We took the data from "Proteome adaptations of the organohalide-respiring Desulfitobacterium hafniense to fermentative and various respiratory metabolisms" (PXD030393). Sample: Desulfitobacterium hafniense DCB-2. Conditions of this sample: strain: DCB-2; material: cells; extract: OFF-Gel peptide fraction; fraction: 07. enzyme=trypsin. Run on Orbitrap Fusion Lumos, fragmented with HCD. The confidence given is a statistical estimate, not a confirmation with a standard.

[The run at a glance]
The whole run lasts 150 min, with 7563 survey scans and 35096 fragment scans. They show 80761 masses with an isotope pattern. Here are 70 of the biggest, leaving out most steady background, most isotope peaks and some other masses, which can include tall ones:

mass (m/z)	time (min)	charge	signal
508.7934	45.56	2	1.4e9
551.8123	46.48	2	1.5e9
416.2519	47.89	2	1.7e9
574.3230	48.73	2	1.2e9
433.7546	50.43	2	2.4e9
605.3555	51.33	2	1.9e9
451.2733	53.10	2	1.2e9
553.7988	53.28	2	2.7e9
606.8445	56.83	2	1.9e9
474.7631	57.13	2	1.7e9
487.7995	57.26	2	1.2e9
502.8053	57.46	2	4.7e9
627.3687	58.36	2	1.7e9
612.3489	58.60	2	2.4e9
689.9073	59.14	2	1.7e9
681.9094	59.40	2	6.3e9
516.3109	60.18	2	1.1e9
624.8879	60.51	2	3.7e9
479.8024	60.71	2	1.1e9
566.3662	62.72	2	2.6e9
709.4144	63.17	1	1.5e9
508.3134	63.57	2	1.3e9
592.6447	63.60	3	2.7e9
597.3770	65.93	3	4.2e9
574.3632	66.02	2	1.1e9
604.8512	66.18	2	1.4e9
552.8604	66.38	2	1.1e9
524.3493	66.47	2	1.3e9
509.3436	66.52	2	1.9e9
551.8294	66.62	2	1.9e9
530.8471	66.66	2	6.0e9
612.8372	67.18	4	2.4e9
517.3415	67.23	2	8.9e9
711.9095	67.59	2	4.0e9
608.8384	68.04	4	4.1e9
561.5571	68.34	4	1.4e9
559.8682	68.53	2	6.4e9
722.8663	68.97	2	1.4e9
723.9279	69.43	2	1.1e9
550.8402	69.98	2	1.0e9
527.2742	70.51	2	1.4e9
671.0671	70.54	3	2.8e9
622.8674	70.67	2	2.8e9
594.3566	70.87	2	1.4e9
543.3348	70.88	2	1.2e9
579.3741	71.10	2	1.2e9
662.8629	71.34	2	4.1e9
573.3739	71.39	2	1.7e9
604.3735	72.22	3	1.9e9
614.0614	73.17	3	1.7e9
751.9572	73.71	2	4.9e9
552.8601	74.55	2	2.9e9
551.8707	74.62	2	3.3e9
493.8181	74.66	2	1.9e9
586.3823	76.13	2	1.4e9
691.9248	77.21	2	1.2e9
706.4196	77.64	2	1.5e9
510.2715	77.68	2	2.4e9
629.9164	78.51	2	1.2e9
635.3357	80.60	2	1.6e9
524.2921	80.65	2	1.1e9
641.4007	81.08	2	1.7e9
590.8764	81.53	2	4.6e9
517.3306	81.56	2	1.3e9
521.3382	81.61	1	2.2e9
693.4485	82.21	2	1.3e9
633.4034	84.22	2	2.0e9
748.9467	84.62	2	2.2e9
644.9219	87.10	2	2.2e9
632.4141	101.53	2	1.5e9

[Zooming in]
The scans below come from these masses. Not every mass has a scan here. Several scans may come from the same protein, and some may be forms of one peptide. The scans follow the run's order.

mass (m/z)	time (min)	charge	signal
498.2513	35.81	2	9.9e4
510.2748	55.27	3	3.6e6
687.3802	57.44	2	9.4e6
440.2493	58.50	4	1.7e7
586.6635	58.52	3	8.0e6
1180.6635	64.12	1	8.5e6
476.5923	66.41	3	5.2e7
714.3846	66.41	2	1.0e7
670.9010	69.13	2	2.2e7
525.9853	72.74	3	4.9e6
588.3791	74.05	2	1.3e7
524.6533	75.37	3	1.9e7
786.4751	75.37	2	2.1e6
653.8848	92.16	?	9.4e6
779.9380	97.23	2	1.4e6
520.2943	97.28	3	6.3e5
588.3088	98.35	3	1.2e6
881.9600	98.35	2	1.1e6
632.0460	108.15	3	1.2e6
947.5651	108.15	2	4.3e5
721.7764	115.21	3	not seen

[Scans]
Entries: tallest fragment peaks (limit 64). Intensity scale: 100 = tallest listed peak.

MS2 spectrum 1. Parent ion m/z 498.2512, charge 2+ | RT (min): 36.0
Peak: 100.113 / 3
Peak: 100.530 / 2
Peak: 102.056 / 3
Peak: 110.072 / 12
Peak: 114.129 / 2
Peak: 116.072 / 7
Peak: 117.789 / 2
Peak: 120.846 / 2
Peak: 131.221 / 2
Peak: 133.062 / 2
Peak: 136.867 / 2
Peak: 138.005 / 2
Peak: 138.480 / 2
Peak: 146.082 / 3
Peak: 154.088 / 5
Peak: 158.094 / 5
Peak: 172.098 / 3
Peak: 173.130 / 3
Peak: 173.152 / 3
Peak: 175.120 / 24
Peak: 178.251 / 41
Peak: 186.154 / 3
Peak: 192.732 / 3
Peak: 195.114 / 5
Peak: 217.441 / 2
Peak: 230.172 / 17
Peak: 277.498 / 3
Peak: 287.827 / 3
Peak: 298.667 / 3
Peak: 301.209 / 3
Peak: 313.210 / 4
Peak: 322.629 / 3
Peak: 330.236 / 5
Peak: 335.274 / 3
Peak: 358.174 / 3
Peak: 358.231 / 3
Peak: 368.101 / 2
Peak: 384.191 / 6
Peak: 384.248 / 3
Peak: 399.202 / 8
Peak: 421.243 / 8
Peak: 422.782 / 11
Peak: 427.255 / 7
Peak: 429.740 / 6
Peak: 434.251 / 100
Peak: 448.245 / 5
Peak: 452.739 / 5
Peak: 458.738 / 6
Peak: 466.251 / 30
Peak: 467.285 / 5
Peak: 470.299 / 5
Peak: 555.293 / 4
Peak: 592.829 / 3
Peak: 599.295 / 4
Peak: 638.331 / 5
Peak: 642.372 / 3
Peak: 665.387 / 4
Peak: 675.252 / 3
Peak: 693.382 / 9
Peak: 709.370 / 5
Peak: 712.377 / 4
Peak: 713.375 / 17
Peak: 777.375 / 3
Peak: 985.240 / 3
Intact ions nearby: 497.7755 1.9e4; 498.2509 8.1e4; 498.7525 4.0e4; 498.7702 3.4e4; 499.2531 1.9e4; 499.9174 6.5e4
Assignments: no ion series assigned
Rank 1: not identified

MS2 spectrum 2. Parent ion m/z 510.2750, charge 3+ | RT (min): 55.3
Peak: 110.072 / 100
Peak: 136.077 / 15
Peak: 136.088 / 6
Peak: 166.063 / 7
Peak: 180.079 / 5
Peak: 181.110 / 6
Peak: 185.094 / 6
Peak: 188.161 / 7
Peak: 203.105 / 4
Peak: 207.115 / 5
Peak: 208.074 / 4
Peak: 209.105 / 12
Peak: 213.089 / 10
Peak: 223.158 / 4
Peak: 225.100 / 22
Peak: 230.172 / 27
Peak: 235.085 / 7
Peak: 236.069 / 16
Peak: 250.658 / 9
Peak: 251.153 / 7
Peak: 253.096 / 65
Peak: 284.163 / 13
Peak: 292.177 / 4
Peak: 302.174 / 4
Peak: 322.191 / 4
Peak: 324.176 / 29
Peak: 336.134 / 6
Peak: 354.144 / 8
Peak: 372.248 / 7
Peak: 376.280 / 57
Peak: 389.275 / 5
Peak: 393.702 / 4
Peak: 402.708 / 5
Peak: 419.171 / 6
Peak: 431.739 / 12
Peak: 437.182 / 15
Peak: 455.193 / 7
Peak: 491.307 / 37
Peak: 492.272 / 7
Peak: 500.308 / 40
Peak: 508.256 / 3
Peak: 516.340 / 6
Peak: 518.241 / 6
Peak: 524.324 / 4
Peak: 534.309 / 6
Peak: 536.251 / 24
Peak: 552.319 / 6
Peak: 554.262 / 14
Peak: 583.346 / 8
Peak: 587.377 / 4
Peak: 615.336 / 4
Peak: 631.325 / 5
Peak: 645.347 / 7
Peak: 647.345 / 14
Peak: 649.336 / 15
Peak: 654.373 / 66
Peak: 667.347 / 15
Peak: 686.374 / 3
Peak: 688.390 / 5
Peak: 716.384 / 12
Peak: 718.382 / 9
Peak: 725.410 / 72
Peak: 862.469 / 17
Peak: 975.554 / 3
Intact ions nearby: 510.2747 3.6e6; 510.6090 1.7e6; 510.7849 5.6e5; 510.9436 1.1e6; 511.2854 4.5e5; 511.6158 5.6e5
Assignments: 376.280 y(1) +K(tmt) | 491.307 y(2) +D | 654.373 y(3) +Y | 725.410 y(4) +A | 862.469 y(5) +H | 431.739 y(5)^2+ | 975.554 y(6) +L | 253.096 b(2) +DH | 354.144 b(3) +T | 455.193 b(4) +T | 554.262 b(5) +V | 667.347 b(6) +L | 402.708 b(7)^2+ +H | 235.085 b(2)-H2O | 336.134 b(3)-H2O | 437.182 b(4)-H2O | 536.251 b(5)-H2O | 649.336 b(6)-H2O | 393.702 b(7)-H2O^2+ | 225.100 a(2) | 181.110 HA-CO internal | 185.094 TT-H2O internal | 203.105 TT internal | 209.105 HA internal | 223.158 LH-CO internal | 251.153 LH internal | 284.163 TTV-H2O internal | 302.174 TTV internal | 322.191 LHA internal | 110.072 immonium H | 136.077 immonium Y | 230.172 intact tag
Rank 1: DHTTVLHAYDK(tmt), 0.99
From: Chromosomal replication initiator protein DnaA (dnaA, B8FXW6)

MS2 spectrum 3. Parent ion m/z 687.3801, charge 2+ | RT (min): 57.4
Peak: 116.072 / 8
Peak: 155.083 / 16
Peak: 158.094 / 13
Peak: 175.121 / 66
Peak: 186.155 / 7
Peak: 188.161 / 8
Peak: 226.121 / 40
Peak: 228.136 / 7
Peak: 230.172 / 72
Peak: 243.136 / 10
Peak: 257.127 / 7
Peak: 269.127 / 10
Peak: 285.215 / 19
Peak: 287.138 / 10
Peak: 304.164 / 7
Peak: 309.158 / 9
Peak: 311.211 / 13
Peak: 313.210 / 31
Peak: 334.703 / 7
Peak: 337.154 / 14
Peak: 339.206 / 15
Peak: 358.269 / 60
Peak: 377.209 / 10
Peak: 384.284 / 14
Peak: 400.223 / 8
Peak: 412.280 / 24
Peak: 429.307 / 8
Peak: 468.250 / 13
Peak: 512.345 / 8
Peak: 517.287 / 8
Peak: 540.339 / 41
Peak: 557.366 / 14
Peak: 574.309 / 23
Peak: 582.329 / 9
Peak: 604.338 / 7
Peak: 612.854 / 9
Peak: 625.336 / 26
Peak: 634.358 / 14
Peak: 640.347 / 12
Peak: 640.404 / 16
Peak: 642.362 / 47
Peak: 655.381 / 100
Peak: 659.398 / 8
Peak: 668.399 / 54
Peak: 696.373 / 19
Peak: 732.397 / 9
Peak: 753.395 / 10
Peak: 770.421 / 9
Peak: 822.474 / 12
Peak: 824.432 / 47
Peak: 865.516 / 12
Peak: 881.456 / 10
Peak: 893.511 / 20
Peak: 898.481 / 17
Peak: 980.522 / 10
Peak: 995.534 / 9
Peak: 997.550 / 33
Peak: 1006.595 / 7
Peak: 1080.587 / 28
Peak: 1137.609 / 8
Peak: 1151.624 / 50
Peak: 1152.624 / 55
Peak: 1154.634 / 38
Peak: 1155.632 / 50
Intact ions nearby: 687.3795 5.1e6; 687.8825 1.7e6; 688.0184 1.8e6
Assignments: 175.121 y(1) +R | 304.164 y(2) +E | 642.362 y(6) | 770.421 y(7) +Q | 898.481 y(8) +Q | 997.550 y(9) +V | 377.209 b(1) +(tmt)-M(ox) | 604.338 b(3) +VQ | 732.397 b(4) +Q | 158.094 y(1)-NH3 | 287.138 y(2)-NH3 | 400.223 y(3)-NH3 | 625.336 y(6)-NH3 | 753.395 y(7)-NH3 | 881.456 y(8)-NH3 | 980.522 y(9)-NH3 | 412.280 b(2)-CH4SO | 540.339 b(3)-CH4SO | 668.399 b(4)-CH4SO | 822.474 b(6)-CH4SO | 893.511 b(7)-CH4SO | 1006.595 b(8)-CH4SO | 655.381 precursor-CH4SO^2+ | 226.121 PGA internal | 339.206 PGAL internal | 468.250 PGALE internal | 230.172 intact tag
Rank 1: (tmt)-M(ox)VQQPGALER, 0.99
From: tRNA-2-methylthio-N(6)-dimethylallyladenosine synthase (miaB, Q24X58)

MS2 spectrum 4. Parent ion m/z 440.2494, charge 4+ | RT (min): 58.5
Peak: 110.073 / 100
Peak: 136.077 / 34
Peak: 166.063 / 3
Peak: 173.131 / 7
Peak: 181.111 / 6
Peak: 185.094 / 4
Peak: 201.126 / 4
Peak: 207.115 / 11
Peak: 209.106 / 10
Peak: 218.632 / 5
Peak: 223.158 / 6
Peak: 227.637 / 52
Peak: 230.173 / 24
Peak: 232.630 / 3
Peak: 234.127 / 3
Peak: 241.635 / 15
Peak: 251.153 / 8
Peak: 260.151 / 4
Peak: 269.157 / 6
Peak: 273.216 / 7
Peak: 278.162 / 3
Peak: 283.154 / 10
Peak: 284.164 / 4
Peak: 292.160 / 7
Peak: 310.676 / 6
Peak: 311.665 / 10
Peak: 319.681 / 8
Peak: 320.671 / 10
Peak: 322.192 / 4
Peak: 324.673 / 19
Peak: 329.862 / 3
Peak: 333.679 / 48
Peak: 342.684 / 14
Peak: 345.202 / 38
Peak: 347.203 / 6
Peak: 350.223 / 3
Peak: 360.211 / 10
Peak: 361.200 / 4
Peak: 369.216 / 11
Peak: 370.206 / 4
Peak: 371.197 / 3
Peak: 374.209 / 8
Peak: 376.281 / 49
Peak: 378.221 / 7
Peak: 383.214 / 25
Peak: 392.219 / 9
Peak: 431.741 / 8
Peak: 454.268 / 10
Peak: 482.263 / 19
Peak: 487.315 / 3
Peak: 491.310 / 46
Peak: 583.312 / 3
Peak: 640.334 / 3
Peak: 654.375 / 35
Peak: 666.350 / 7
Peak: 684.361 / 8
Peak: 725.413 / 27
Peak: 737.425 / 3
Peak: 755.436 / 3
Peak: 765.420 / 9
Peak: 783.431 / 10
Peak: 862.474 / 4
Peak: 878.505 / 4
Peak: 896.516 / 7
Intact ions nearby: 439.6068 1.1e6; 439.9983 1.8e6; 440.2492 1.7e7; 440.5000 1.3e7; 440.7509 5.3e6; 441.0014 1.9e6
Relative to scan 2, this peptide measures about 229.17 Da heavier. Shared peaks include that scan's y(1), y(2), y(3), y(4), y(5) and y(5)^2+. Moved by the same mass: scan 2's b(2) to 482.263, b(3) to 583.312, b(4) to 684.361, b(5) to 783.431, b(6) to 896.516.
Assignments: 376.281 y(1) +K(tmt) | 491.310 y(2) +D | 654.375 y(3) +Y | 725.413 y(4) +A | 862.474 y(5) +H | 431.741 y(5)^2+ | 345.202 b(1) +(tmt)-D | 482.263 b(2) +H | 241.635 b(2)^2+ | 583.312 b(3) +T | 292.160 b(3)^2+ | 684.361 b(4) +T | 342.684 b(4)^2+ | 783.431 b(5) +V | 392.219 b(5)^2+ | 896.516 b(6) +L | 232.630 b(2)-H2O^2+ | 283.154 b(3)-H2O^2+ | 666.350 b(4)-H2O | 333.679 b(4)-H2O^2+ | 765.420 b(5)-H2O | 383.214 b(5)-H2O^2+ | 878.505 b(6)-H2O | 454.268 a(2) | 755.436 a(5) | 173.131 TV-CO internal | 181.111 HA-CO internal | 201.126 TV internal | 209.106 HA internal | 223.158 LH-CO internal | 251.153 LH internal | 322.192 LHA internal | 350.223 VLH internal | 110.073 immonium H | 136.077 immonium Y | 230.173 intact tag
Rank 1: (tmt)-DHTTVLHAYDK(tmt), 0.99
From: Chromosomal replication initiator protein DnaA (dnaA, B8FXW6)

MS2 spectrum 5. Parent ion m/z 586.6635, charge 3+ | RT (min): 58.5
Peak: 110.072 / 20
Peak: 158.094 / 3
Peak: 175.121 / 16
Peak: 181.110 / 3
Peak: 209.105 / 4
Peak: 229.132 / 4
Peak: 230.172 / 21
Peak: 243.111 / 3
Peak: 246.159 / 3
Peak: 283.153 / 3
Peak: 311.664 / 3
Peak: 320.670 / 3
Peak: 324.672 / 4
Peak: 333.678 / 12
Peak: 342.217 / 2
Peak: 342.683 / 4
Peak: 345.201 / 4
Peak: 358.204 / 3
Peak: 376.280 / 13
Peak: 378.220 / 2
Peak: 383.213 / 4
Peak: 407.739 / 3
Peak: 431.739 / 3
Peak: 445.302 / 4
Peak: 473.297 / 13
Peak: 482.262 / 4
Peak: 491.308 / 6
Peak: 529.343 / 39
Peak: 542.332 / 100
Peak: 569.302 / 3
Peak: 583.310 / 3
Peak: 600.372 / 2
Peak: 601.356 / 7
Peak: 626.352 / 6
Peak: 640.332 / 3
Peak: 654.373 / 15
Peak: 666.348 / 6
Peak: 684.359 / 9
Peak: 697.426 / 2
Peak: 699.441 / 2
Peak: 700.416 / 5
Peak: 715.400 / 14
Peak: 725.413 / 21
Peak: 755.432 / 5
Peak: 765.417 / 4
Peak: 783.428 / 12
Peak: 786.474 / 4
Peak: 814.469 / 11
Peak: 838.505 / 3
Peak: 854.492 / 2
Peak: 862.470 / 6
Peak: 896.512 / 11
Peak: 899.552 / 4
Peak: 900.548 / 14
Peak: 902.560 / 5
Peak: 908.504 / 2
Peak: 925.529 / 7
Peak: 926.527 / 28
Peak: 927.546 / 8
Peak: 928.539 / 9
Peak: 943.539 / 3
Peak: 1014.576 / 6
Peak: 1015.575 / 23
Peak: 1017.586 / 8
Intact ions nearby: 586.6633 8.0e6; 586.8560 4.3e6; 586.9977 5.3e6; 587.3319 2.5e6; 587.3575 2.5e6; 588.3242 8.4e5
The same neutral mass as scan 4, at another charge and at about the same time. Shared peaks include scan 4's b(5), b(6), y(1), y(2), y(3), y(4), y(5) and y(5)^2+.
Assignments: 376.280 y(1) +K(tmt) | 491.308 y(2) +D | 246.159 y(2)^2+ | 654.373 y(3) +Y | 725.413 y(4) +A | 862.470 y(5) +H | 431.739 y(5)^2+ | 345.201 b(1) +(tmt)-D | 482.262 b(2) +H | 583.310 b(3) +T | 684.359 b(4) +T | 342.683 b(4)^2+ | 783.428 b(5) +V | 896.512 b(6) +L | 473.297 y(2)-H2O | 283.153 b(3)-H2O^2+ | 666.348 b(4)-H2O | 333.678 b(4)-H2O^2+ | 765.417 b(5)-H2O | 383.213 b(5)-H2O^2+ | 755.432 a(5) | 110.072 immonium H | 230.172 intact tag
Rank 1: (tmt)-DHTTVLHAYDK(tmt), 0.99
From: Chromosomal replication initiator protein DnaA (dnaA, B8FXW6)

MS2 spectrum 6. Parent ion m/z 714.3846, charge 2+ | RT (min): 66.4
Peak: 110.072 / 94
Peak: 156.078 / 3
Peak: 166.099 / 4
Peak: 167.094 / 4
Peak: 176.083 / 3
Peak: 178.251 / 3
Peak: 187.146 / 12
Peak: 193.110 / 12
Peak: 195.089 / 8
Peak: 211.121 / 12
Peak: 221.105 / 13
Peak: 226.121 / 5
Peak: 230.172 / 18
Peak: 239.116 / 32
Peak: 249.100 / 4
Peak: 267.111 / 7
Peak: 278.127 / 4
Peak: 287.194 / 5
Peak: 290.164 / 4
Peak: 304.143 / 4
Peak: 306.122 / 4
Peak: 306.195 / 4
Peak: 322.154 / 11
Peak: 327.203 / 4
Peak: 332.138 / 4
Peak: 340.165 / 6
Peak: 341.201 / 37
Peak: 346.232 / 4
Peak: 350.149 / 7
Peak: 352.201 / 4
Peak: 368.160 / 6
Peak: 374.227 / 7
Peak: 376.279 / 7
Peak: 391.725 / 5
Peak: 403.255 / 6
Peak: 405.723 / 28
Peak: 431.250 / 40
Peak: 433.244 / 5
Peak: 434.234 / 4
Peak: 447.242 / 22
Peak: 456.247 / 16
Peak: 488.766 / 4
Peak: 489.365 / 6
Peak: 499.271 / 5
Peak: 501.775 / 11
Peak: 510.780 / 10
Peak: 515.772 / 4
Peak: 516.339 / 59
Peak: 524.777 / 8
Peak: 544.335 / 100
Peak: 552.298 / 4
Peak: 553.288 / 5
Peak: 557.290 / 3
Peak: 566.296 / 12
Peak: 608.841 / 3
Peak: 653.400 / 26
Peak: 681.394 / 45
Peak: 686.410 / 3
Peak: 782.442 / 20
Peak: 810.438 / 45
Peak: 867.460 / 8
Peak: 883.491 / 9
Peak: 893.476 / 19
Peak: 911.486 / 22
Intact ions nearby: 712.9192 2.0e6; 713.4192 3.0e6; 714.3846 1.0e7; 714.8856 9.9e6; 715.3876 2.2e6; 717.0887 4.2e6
Assignments: 287.194 b(1) +(tmt)-G | 374.227 b(2) +S | 431.250 b(3) +G | 544.335 b(4) +I | 681.394 b(5) +H | 341.201 b(5)^2+ | 810.438 b(6) +E | 405.723 b(6)^2+ | 911.486 b(7) +T | 456.247 b(7)^2+ | 524.777 b(8)^2+ +H | 499.271 y(4)-H2O | 893.476 b(7)-H2O | 447.242 b(7)-H2O^2+ | 515.772 b(8)-H2O^2+ | 566.296 b(9)-H2O^2+ | 346.232 a(2) | 403.255 a(3) | 516.339 a(4) | 653.400 a(5) | 782.442 a(6) | 883.491 a(7) | 211.121 TH-CO internal | 221.105 TH-H2O internal | 239.116 TH internal | 249.100 HE-H2O internal | 267.111 HE internal | 322.154 THT-H2O internal | 340.165 THT internal | 350.149 HET-H2O internal | 352.201 HTL internal | 368.160 HET internal | 110.072 immonium H | 230.172 intact tag
Rank 1: (tmt)-GSGIHETHTLF, 0.98
From: Nitrogen regulatory protein P-II (Dhaf_1144, B8G0Y8)

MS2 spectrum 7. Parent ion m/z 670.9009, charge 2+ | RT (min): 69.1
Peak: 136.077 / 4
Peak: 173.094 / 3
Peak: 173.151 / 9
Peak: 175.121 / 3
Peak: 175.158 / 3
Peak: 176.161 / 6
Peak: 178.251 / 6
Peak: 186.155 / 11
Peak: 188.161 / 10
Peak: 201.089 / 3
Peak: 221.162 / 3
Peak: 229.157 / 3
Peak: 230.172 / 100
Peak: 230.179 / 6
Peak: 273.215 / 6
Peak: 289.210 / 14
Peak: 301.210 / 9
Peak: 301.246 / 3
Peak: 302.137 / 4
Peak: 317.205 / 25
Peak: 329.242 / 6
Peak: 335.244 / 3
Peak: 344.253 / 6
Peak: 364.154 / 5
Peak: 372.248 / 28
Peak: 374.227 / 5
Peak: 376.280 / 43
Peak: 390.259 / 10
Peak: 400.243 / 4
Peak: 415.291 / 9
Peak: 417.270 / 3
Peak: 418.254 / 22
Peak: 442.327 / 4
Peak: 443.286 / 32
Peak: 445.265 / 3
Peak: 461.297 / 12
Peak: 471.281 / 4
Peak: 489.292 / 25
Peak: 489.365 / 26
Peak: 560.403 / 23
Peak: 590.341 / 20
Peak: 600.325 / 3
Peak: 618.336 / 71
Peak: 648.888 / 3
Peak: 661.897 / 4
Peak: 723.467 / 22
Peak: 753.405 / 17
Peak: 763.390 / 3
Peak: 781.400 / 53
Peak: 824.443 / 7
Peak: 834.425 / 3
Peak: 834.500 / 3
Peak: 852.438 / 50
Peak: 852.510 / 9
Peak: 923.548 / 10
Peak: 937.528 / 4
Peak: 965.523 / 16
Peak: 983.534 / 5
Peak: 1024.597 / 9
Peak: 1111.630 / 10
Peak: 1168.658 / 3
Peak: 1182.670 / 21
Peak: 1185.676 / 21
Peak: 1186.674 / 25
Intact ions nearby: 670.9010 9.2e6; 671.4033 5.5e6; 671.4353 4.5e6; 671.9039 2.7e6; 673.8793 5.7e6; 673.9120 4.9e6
Assignments: 376.280 y(1) +K(tmt) | 489.365 y(2) +L | 560.403 y(3) +A | 723.467 y(4) +Y | 852.510 y(5) +E | 923.548 y(6) +A | 1024.597 y(7) +T | 317.205 b(1) +(tmt)-S | 418.254 b(2) +T | 489.292 b(3) +A | 618.336 b(4) +E | 781.400 b(5) +Y | 852.438 b(6) +A | 965.523 b(7) +L | 834.500 y(5)-H2O | 400.243 b(2)-H2O | 471.281 b(3)-H2O | 600.325 b(4)-H2O | 763.390 b(5)-H2O | 834.425 b(6)-H2O | 289.210 a(1) | 390.259 a(2) | 461.297 a(3) | 590.341 a(4) | 753.405 a(5) | 824.443 a(6) | 937.528 a(7) | 661.897 precursor-H2O^2+ | 173.094 TA internal | 201.089 AE internal | 302.137 TAE internal | 364.154 AEY internal | 136.077 immonium Y | 230.172 intact tag
Rank 1: (tmt)-STAEYALK(tmt), 0.99
From: Nitrogen regulatory protein P-II (Dhaf_1144, B8G0Y8)

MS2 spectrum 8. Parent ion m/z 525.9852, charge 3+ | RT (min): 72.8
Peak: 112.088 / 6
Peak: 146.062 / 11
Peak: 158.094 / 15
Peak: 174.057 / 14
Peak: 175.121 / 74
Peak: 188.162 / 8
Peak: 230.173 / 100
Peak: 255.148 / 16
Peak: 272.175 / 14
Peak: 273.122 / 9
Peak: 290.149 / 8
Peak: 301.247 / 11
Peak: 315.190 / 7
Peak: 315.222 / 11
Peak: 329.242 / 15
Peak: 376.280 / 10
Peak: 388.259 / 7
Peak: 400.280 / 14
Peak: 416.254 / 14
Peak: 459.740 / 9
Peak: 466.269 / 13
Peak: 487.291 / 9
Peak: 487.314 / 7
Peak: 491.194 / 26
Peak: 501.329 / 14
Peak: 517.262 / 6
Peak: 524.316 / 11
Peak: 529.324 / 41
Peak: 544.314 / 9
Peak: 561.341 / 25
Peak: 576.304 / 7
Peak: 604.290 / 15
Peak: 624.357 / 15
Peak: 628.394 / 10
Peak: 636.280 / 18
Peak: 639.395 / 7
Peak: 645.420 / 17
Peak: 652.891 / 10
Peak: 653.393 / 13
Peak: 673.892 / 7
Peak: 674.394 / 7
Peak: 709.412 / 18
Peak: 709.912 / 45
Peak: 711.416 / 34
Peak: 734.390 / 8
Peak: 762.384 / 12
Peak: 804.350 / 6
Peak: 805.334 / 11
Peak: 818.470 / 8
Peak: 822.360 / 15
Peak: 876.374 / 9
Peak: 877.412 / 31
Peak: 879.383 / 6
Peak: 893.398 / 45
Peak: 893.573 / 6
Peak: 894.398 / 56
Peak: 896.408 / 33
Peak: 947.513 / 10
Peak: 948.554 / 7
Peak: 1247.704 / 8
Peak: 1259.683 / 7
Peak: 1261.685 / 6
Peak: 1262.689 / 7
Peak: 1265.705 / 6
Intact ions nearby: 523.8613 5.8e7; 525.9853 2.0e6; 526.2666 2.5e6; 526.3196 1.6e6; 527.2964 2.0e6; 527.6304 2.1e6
Assignments: 175.121 y(1) +R | 272.175 y(2) +P | 315.222 y(3)^2+ +K(tmt) | 948.554 y(5) +W(kyn)E | 524.316 y(6)^2+ +V | 1247.704 y(8) +AE | 624.357 y(8)^2+ | 329.242 b(1) +(tmt)-V | 400.280 b(2) +A | 529.324 b(3) +E | 628.394 b(4) +V | 818.470 b(5) +W(kyn) | 947.513 b(6) +E | 652.891 b(7)^2+ +K(tmt) | 158.094 y(1)-NH3 | 255.148 y(2)-NH3 | 466.269 y(5)-NH3^2+ | 301.247 a(1) | 501.329 a(3) | 112.088 immonium R-NH3 | 230.173 intact tag | 653.393 b(7)^2+ iso1
Rank 1: (tmt)-VAEVW(kyn)EK(tmt)PR, 0.90
From: tRNA-2-methylthio-N(6)-dimethylallyladenosine synthase (miaB, Q24X58)

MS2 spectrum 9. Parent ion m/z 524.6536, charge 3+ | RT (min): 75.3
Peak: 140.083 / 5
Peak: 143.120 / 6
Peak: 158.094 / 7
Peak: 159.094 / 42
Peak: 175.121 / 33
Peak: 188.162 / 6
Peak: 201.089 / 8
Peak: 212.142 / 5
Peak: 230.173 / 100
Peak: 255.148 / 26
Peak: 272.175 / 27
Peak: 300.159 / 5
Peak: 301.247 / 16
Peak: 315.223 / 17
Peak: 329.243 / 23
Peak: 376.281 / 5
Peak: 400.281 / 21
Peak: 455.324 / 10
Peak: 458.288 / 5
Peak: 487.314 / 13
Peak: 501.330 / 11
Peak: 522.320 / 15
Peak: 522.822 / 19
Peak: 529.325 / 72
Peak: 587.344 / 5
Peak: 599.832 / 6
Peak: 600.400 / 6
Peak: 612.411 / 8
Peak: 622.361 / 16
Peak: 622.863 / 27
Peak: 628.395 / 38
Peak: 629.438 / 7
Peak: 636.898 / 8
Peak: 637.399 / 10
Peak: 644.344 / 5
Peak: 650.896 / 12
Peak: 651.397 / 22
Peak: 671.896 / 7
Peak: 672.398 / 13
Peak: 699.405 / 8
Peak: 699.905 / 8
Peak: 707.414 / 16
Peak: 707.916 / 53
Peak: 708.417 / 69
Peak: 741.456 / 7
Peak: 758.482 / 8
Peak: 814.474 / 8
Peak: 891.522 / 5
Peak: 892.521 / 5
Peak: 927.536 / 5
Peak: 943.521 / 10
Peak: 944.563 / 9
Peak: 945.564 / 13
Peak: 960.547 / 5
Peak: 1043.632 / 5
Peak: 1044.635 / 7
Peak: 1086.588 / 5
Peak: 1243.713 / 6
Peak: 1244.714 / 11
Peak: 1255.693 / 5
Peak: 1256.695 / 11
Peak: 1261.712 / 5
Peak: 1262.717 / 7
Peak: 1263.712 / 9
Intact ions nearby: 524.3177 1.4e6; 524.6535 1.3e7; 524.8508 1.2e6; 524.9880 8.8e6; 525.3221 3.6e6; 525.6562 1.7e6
Compared with scan 8, this peptide measures about 3.99 Da lighter. The peaks in common include scan 8's b(1), b(2), b(3), b(4), y(1), y(2) and y(3)^2+. Moved by the same mass, divided by the ion's charge: that scan's b(5) to 814.474, b(6) to 943.521, b(7)^2+ to 650.896, y(5) to 944.563, y(6)^2+ to 522.320.
Assignments: 175.121 y(1) +R | 272.175 y(2) +P | 629.438 y(3) +K(tmt) | 315.223 y(3)^2+ | 758.482 y(4) +E | 944.563 y(5) +W | 1043.632 y(6) +V | 522.320 y(6)^2+ | 1243.713 y(8) +AE | 622.361 y(8)^2+ | 329.243 b(1) +(tmt)-V | 400.281 b(2) +A | 529.325 b(3) +E | 628.395 b(4) +V | 814.474 b(5) +W | 943.521 b(6) +E | 650.896 b(7)^2+ +K(tmt) | 158.094 y(1)-NH3 | 255.148 y(2)-NH3 | 612.411 y(3)-NH3 | 741.456 y(4)-NH3 | 927.536 y(5)-NH3 | 301.247 a(1) | 501.330 a(3) | 600.400 a(4) | 201.089 AE internal | 300.159 AEV internal | 455.324 K(tmt)P internal | 487.314 EK(tmt) internal | 159.094 immonium W | 230.173 intact tag | 522.822 y(6)^2+ iso1 | 1044.635 y(6) iso1
Rank 1: (tmt)-VAEVWEK(tmt)PR, 0.99
From: tRNA-2-methylthio-N(6)-dimethylallyladenosine synthase (miaB, Q24X58)

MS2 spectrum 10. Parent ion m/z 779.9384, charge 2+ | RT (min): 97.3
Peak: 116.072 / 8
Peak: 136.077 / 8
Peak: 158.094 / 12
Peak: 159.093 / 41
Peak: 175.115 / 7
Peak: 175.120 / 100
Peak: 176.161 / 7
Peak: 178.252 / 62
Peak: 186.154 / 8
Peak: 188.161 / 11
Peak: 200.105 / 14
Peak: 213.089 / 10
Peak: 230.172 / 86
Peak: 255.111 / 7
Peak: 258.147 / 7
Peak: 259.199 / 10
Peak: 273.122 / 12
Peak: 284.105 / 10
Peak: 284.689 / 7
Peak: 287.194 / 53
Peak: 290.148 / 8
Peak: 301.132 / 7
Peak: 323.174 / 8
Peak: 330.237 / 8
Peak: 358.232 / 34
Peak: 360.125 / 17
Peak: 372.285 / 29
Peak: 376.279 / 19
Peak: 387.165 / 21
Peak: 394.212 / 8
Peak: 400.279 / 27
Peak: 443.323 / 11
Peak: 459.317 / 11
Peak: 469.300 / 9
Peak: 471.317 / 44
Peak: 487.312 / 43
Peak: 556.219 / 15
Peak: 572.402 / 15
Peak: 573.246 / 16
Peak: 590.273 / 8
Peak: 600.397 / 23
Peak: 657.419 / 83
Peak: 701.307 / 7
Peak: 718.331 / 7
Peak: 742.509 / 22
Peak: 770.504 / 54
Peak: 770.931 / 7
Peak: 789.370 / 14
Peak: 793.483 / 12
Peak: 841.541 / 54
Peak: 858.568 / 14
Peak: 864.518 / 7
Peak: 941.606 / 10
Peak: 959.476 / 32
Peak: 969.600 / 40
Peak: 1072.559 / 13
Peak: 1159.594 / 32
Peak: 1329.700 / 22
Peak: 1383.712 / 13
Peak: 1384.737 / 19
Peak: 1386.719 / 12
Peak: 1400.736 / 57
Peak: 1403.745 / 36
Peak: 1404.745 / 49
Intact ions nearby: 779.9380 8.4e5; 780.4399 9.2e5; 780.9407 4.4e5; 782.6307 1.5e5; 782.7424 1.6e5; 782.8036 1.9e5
Assignments: 175.120 y(1) +R | 290.148 y(2) +D | 590.273 y(4) +WN | 718.331 y(5) +Q | 789.370 y(6) +A | 959.476 y(8) +GL | 1072.559 y(9) +L | 1159.594 y(10) +S | 287.194 b(1) +(tmt)-G | 400.279 b(2) +L | 487.312 b(3) +S | 600.397 b(4) +L | 657.419 b(5) +G | 770.504 b(6) +L | 841.541 b(7) +A | 969.600 b(8) +Q | 158.094 y(1)-NH3 | 273.122 y(2)-NH3 | 387.165 y(3)-NH3 | 573.246 y(4)-NH3 | 701.307 y(5)-NH3 | 469.300 b(3)-H2O | 259.199 a(1) | 372.285 a(2) | 459.317 a(3) | 572.402 a(4) | 742.509 a(6) | 941.606 a(8) | 770.931 precursor-H2O^2+ | 200.105 AQ internal | 258.147 SLG internal | 301.132 WN internal | 159.093 immonium W | 230.172 intact tag
Rank 1: (tmt)-GLSLGLAQWNDR, 0.99
From: Uncharacterized protein (Dhaf_1087, B8FZS3)

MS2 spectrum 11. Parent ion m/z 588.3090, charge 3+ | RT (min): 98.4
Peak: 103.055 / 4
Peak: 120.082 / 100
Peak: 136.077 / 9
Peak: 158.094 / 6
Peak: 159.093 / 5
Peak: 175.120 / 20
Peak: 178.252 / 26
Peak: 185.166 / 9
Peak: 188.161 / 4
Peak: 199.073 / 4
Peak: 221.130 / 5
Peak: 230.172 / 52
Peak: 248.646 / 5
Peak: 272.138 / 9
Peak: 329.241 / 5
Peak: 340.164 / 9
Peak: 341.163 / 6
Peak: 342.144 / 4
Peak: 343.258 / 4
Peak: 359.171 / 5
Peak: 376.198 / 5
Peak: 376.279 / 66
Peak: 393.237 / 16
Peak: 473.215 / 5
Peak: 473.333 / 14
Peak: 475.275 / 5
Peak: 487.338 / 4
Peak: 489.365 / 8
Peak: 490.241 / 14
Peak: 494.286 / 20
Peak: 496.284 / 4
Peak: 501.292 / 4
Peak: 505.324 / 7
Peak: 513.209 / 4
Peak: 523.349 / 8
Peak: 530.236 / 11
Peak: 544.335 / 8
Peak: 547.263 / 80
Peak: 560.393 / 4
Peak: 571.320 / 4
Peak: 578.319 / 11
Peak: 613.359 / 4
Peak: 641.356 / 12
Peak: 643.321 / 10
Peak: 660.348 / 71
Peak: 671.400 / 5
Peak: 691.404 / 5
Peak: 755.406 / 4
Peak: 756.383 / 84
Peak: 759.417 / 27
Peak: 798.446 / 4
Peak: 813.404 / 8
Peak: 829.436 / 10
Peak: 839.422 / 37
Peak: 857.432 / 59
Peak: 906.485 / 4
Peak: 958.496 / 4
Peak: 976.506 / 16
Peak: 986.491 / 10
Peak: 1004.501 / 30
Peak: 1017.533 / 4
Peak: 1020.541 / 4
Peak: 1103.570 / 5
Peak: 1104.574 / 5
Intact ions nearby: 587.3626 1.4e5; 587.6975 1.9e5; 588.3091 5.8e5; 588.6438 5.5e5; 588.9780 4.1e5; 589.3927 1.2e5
Assignments: 175.120 y(1) +R | 376.198 y(3) +SN | 490.241 y(4) +N | 547.263 y(5) +G | 660.348 y(6) +I | 759.417 y(7) +V | 906.485 y(8) +F | 393.237 b(1) +(tmt)-Y | 494.286 b(2) +T | 641.356 b(3) +F | 756.383 b(4) +D | 857.432 b(5) +T | 1004.501 b(6) +F | 1103.570 b(7) +V | 158.094 y(1)-NH3 | 272.138 y(2)-NH3 | 359.171 y(3)-NH3 | 473.215 y(4)-NH3 | 530.236 y(5)-NH3 | 643.321 y(6)-NH3 | 839.422 b(5)-H2O | 986.491 b(6)-H2O | 613.359 a(3) | 829.436 a(5) | 976.506 a(6) | 120.082 immonium F | 136.077 immonium Y | 230.172 intact tag | 1104.574 b(7) iso1
Rank 1: (tmt)-YTFDTFVIGNSNR, 0.99
From: Chromosomal replication initiator protein DnaA (dnaA, B8FXW6)

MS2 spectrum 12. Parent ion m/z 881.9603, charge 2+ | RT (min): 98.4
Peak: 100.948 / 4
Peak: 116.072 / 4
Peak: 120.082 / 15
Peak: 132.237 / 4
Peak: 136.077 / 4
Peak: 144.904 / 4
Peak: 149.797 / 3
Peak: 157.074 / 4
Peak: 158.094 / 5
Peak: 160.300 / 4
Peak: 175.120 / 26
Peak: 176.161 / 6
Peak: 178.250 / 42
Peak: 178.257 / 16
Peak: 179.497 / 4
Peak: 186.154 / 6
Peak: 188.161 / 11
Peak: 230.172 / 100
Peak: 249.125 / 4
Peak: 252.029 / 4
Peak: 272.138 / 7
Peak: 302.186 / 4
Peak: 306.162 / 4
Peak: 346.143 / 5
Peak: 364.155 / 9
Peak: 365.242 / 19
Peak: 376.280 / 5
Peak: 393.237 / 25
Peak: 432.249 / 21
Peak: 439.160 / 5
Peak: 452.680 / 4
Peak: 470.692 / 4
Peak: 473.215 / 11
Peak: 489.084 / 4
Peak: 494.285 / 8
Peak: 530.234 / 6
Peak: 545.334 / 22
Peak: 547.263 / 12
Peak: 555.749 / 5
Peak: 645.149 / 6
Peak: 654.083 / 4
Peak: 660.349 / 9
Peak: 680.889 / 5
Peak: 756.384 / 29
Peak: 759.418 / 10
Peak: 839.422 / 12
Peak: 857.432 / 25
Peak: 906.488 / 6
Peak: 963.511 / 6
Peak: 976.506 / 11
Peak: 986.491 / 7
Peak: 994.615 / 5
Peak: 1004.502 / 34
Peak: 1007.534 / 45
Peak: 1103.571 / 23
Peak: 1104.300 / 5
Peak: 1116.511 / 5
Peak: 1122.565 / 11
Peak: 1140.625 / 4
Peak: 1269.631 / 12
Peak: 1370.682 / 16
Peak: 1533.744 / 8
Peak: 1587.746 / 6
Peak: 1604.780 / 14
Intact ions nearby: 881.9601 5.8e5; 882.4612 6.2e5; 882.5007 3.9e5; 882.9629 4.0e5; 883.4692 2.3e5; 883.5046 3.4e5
The same neutral mass as scan 11, in a different charge state and at about the same time. Shared peaks include that scan's b(5), b(6), b(7), y(1), y(5), y(6), y(7) and y(8).
Assignments: 175.120 y(1) +R | 547.263 y(5) | 660.349 y(6) +I | 759.418 y(7) +V | 906.488 y(8) +F | 1007.534 y(9) +T | 1122.565 y(10) +D | 1269.631 y(11) +F | 1370.682 y(12) +T | 393.237 b(1) +(tmt)-Y | 494.285 b(2) +T | 756.384 b(4) +FD | 857.432 b(5) +T | 1004.502 b(6) +F | 1103.571 b(7) +V | 158.094 y(1)-NH3 | 272.138 y(2)-NH3 | 473.215 y(4)-NH3 | 530.234 y(5)-NH3 | 839.422 b(5)-H2O | 986.491 b(6)-H2O | 365.242 a(1) | 976.506 a(6) | 249.125 TF internal | 346.143 TFD-H2O internal | 364.155 TFD internal | 120.082 immonium F | 136.077 immonium Y | 230.172 intact tag
Rank 1: (tmt)-YTFDTFVIGNSNR, 0.99
From: Chromosomal replication initiator protein DnaA (dnaA, B8FXW6)

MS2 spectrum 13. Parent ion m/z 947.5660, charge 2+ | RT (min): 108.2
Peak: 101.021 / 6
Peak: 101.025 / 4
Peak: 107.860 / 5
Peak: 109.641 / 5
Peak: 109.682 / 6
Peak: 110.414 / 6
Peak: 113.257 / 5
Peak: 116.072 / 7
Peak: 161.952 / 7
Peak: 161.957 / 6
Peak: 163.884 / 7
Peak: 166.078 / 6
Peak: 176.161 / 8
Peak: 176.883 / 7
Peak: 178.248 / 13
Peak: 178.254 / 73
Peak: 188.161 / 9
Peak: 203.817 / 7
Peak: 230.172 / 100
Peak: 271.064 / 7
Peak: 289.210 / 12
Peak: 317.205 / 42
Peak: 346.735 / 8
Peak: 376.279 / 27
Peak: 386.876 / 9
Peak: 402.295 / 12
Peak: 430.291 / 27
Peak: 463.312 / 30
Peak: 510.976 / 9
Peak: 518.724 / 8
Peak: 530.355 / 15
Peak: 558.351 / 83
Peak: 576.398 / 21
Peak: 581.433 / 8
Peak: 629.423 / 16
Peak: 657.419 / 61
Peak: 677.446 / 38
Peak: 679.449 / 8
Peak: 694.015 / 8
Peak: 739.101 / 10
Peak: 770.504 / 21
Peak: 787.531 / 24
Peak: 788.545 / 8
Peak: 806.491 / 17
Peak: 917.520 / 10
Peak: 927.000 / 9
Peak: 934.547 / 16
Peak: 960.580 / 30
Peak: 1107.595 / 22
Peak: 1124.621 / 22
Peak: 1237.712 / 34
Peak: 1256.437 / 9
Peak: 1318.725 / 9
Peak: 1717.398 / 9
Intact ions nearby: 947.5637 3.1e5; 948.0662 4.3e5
Assignments: 376.279 y(1) +K(tmt) | 463.312 y(2) +S | 576.398 y(3) +L | 677.446 y(4) +T | 806.491 y(5) +E | 934.547 y(6) +Q | 1124.621 y(7) +W(kyn) | 1237.712 y(8) +L | 317.205 b(1) +(tmt)-S | 430.291 b(2) +L | 558.351 b(3) +Q | 657.419 b(4) +V | 770.504 b(5) +L | 960.580 b(6) +W(kyn) | 1318.725 b(9) +QET | 917.520 y(6)-NH3 | 1107.595 y(7)-NH3 | 289.210 a(1) | 402.295 a(2) | 530.355 a(3) | 629.423 a(4) | 230.172 intact tag
Rank 1: (tmt)-SLQVLW(kyn)QETLSK(tmt), 0.90
From: Chromosomal replication initiator protein DnaA (dnaA, B8FXW6)

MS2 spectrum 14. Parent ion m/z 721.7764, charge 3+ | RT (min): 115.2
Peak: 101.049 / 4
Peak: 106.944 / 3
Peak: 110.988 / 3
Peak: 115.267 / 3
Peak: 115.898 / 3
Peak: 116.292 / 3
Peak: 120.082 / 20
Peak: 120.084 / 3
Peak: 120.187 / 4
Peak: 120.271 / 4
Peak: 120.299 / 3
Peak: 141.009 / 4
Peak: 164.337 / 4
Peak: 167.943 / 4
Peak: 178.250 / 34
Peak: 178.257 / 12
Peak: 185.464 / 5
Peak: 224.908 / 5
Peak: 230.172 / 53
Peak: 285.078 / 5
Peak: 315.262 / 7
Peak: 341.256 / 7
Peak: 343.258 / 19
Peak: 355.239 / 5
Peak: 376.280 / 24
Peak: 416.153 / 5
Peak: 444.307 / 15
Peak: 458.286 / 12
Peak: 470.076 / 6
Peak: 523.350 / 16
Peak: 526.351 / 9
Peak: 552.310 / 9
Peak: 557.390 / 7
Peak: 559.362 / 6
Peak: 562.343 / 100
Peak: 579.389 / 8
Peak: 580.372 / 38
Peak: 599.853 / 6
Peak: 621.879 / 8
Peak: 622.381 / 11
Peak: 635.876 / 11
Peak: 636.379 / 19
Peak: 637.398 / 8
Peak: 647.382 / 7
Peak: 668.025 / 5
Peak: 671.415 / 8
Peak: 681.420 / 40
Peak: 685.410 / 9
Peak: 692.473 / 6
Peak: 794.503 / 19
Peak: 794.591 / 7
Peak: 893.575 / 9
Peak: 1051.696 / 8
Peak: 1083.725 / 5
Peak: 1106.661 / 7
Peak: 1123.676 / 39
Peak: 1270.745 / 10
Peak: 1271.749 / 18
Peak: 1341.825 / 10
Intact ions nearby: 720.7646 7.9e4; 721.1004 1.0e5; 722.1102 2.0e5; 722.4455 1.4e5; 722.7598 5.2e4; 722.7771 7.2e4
Assignments: 376.280 y(1) +K(tmt) | 523.350 y(2) +F | 580.372 y(3) +G | 681.420 y(4) +T | 794.503 y(5) +L | 893.575 y(6) +V | 1123.676 b(8) | 562.343 b(8)^2+ | 1270.745 b(9) +F | 635.876 b(9)^2+ | 685.410 b(10)^2+ +V | 579.389 b(3)-NH3 | 692.473 b(4)-NH3 | 1106.661 b(8)-NH3 | 120.082 immonium F | 230.172 intact tag
Rank 1: (tmt)-RPLLLGEDFVLTGFK(tmt), 0.99
From: Arsenate reductase and related (Dhaf_2269, B8FST9)

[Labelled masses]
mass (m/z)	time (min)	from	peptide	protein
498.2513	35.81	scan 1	unlabelled	-
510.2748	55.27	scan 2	DHTTVLHAYDK(tmt)	dnaA
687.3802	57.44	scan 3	(tmt)-M(ox)VQQPGALER	miaB
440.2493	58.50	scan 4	(tmt)-DHTTVLHAYDK(tmt)	dnaA
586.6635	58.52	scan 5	(tmt)-DHTTVLHAYDK(tmt)	dnaA
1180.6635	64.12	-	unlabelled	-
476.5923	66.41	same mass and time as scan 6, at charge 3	(tmt)-GSGIHETHTLF	Nitrogen regulatory protein P-II (B8G0Y8)
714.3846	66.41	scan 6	(tmt)-GSGIHETHTLF	Nitrogen regulatory protein P-II (B8G0Y8)
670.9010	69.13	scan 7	(tmt)-STAEYALK(tmt)	Nitrogen regulatory protein P-II (B8G0Y8)
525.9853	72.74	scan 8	(tmt)-VAEVW(kyn)EK(tmt)PR	miaB
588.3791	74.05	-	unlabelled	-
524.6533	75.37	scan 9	(tmt)-VAEVWEK(tmt)PR	miaB
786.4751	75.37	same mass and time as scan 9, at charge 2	(tmt)-VAEVWEK(tmt)PR	miaB
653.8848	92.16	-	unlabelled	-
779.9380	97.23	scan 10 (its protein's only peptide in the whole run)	(tmt)-GLSLGLAQWNDR	Uncharacterized protein (B8FZS3) (rests on one peptide)
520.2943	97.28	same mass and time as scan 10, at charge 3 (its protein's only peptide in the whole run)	(tmt)-GLSLGLAQWNDR	Uncharacterized protein (B8FZS3) (rests on one peptide)
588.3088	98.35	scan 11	(tmt)-YTFDTFVIGNSNR	dnaA
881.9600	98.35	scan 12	(tmt)-YTFDTFVIGNSNR	dnaA
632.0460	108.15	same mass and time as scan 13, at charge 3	(tmt)-SLQVLW(kyn)QETLSK(tmt)	dnaA
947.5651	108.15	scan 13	(tmt)-SLQVLW(kyn)QETLSK(tmt)	dnaA
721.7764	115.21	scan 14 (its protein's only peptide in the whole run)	(tmt)-RPLLLGEDFVLTGFK(tmt)	Arsenate reductase and related (B8FST9) (rests on one peptide)

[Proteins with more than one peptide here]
- Scans 2, 4, 5, 11, 12 and 13: 3 peptides of Chromosomal replication initiator protein DnaA (dnaA, B8FXW6). These scans cover residues 5-16, 116-128 and 414-424 of its 449 residues.
- Scans 3, 8 and 9: 2 peptides of tRNA-2-methylthio-N(6)-dimethylallyladenosine synthase (miaB, Q24X58). These scans cover residues 88-97 and 130-138 of its 447 residues.
- Scans 6 and 7: 2 peptides of Nitrogen regulatory protein P-II (Dhaf_1144, B8G0Y8). These scans cover residues 71-78 and 157-167 of its 221 residues.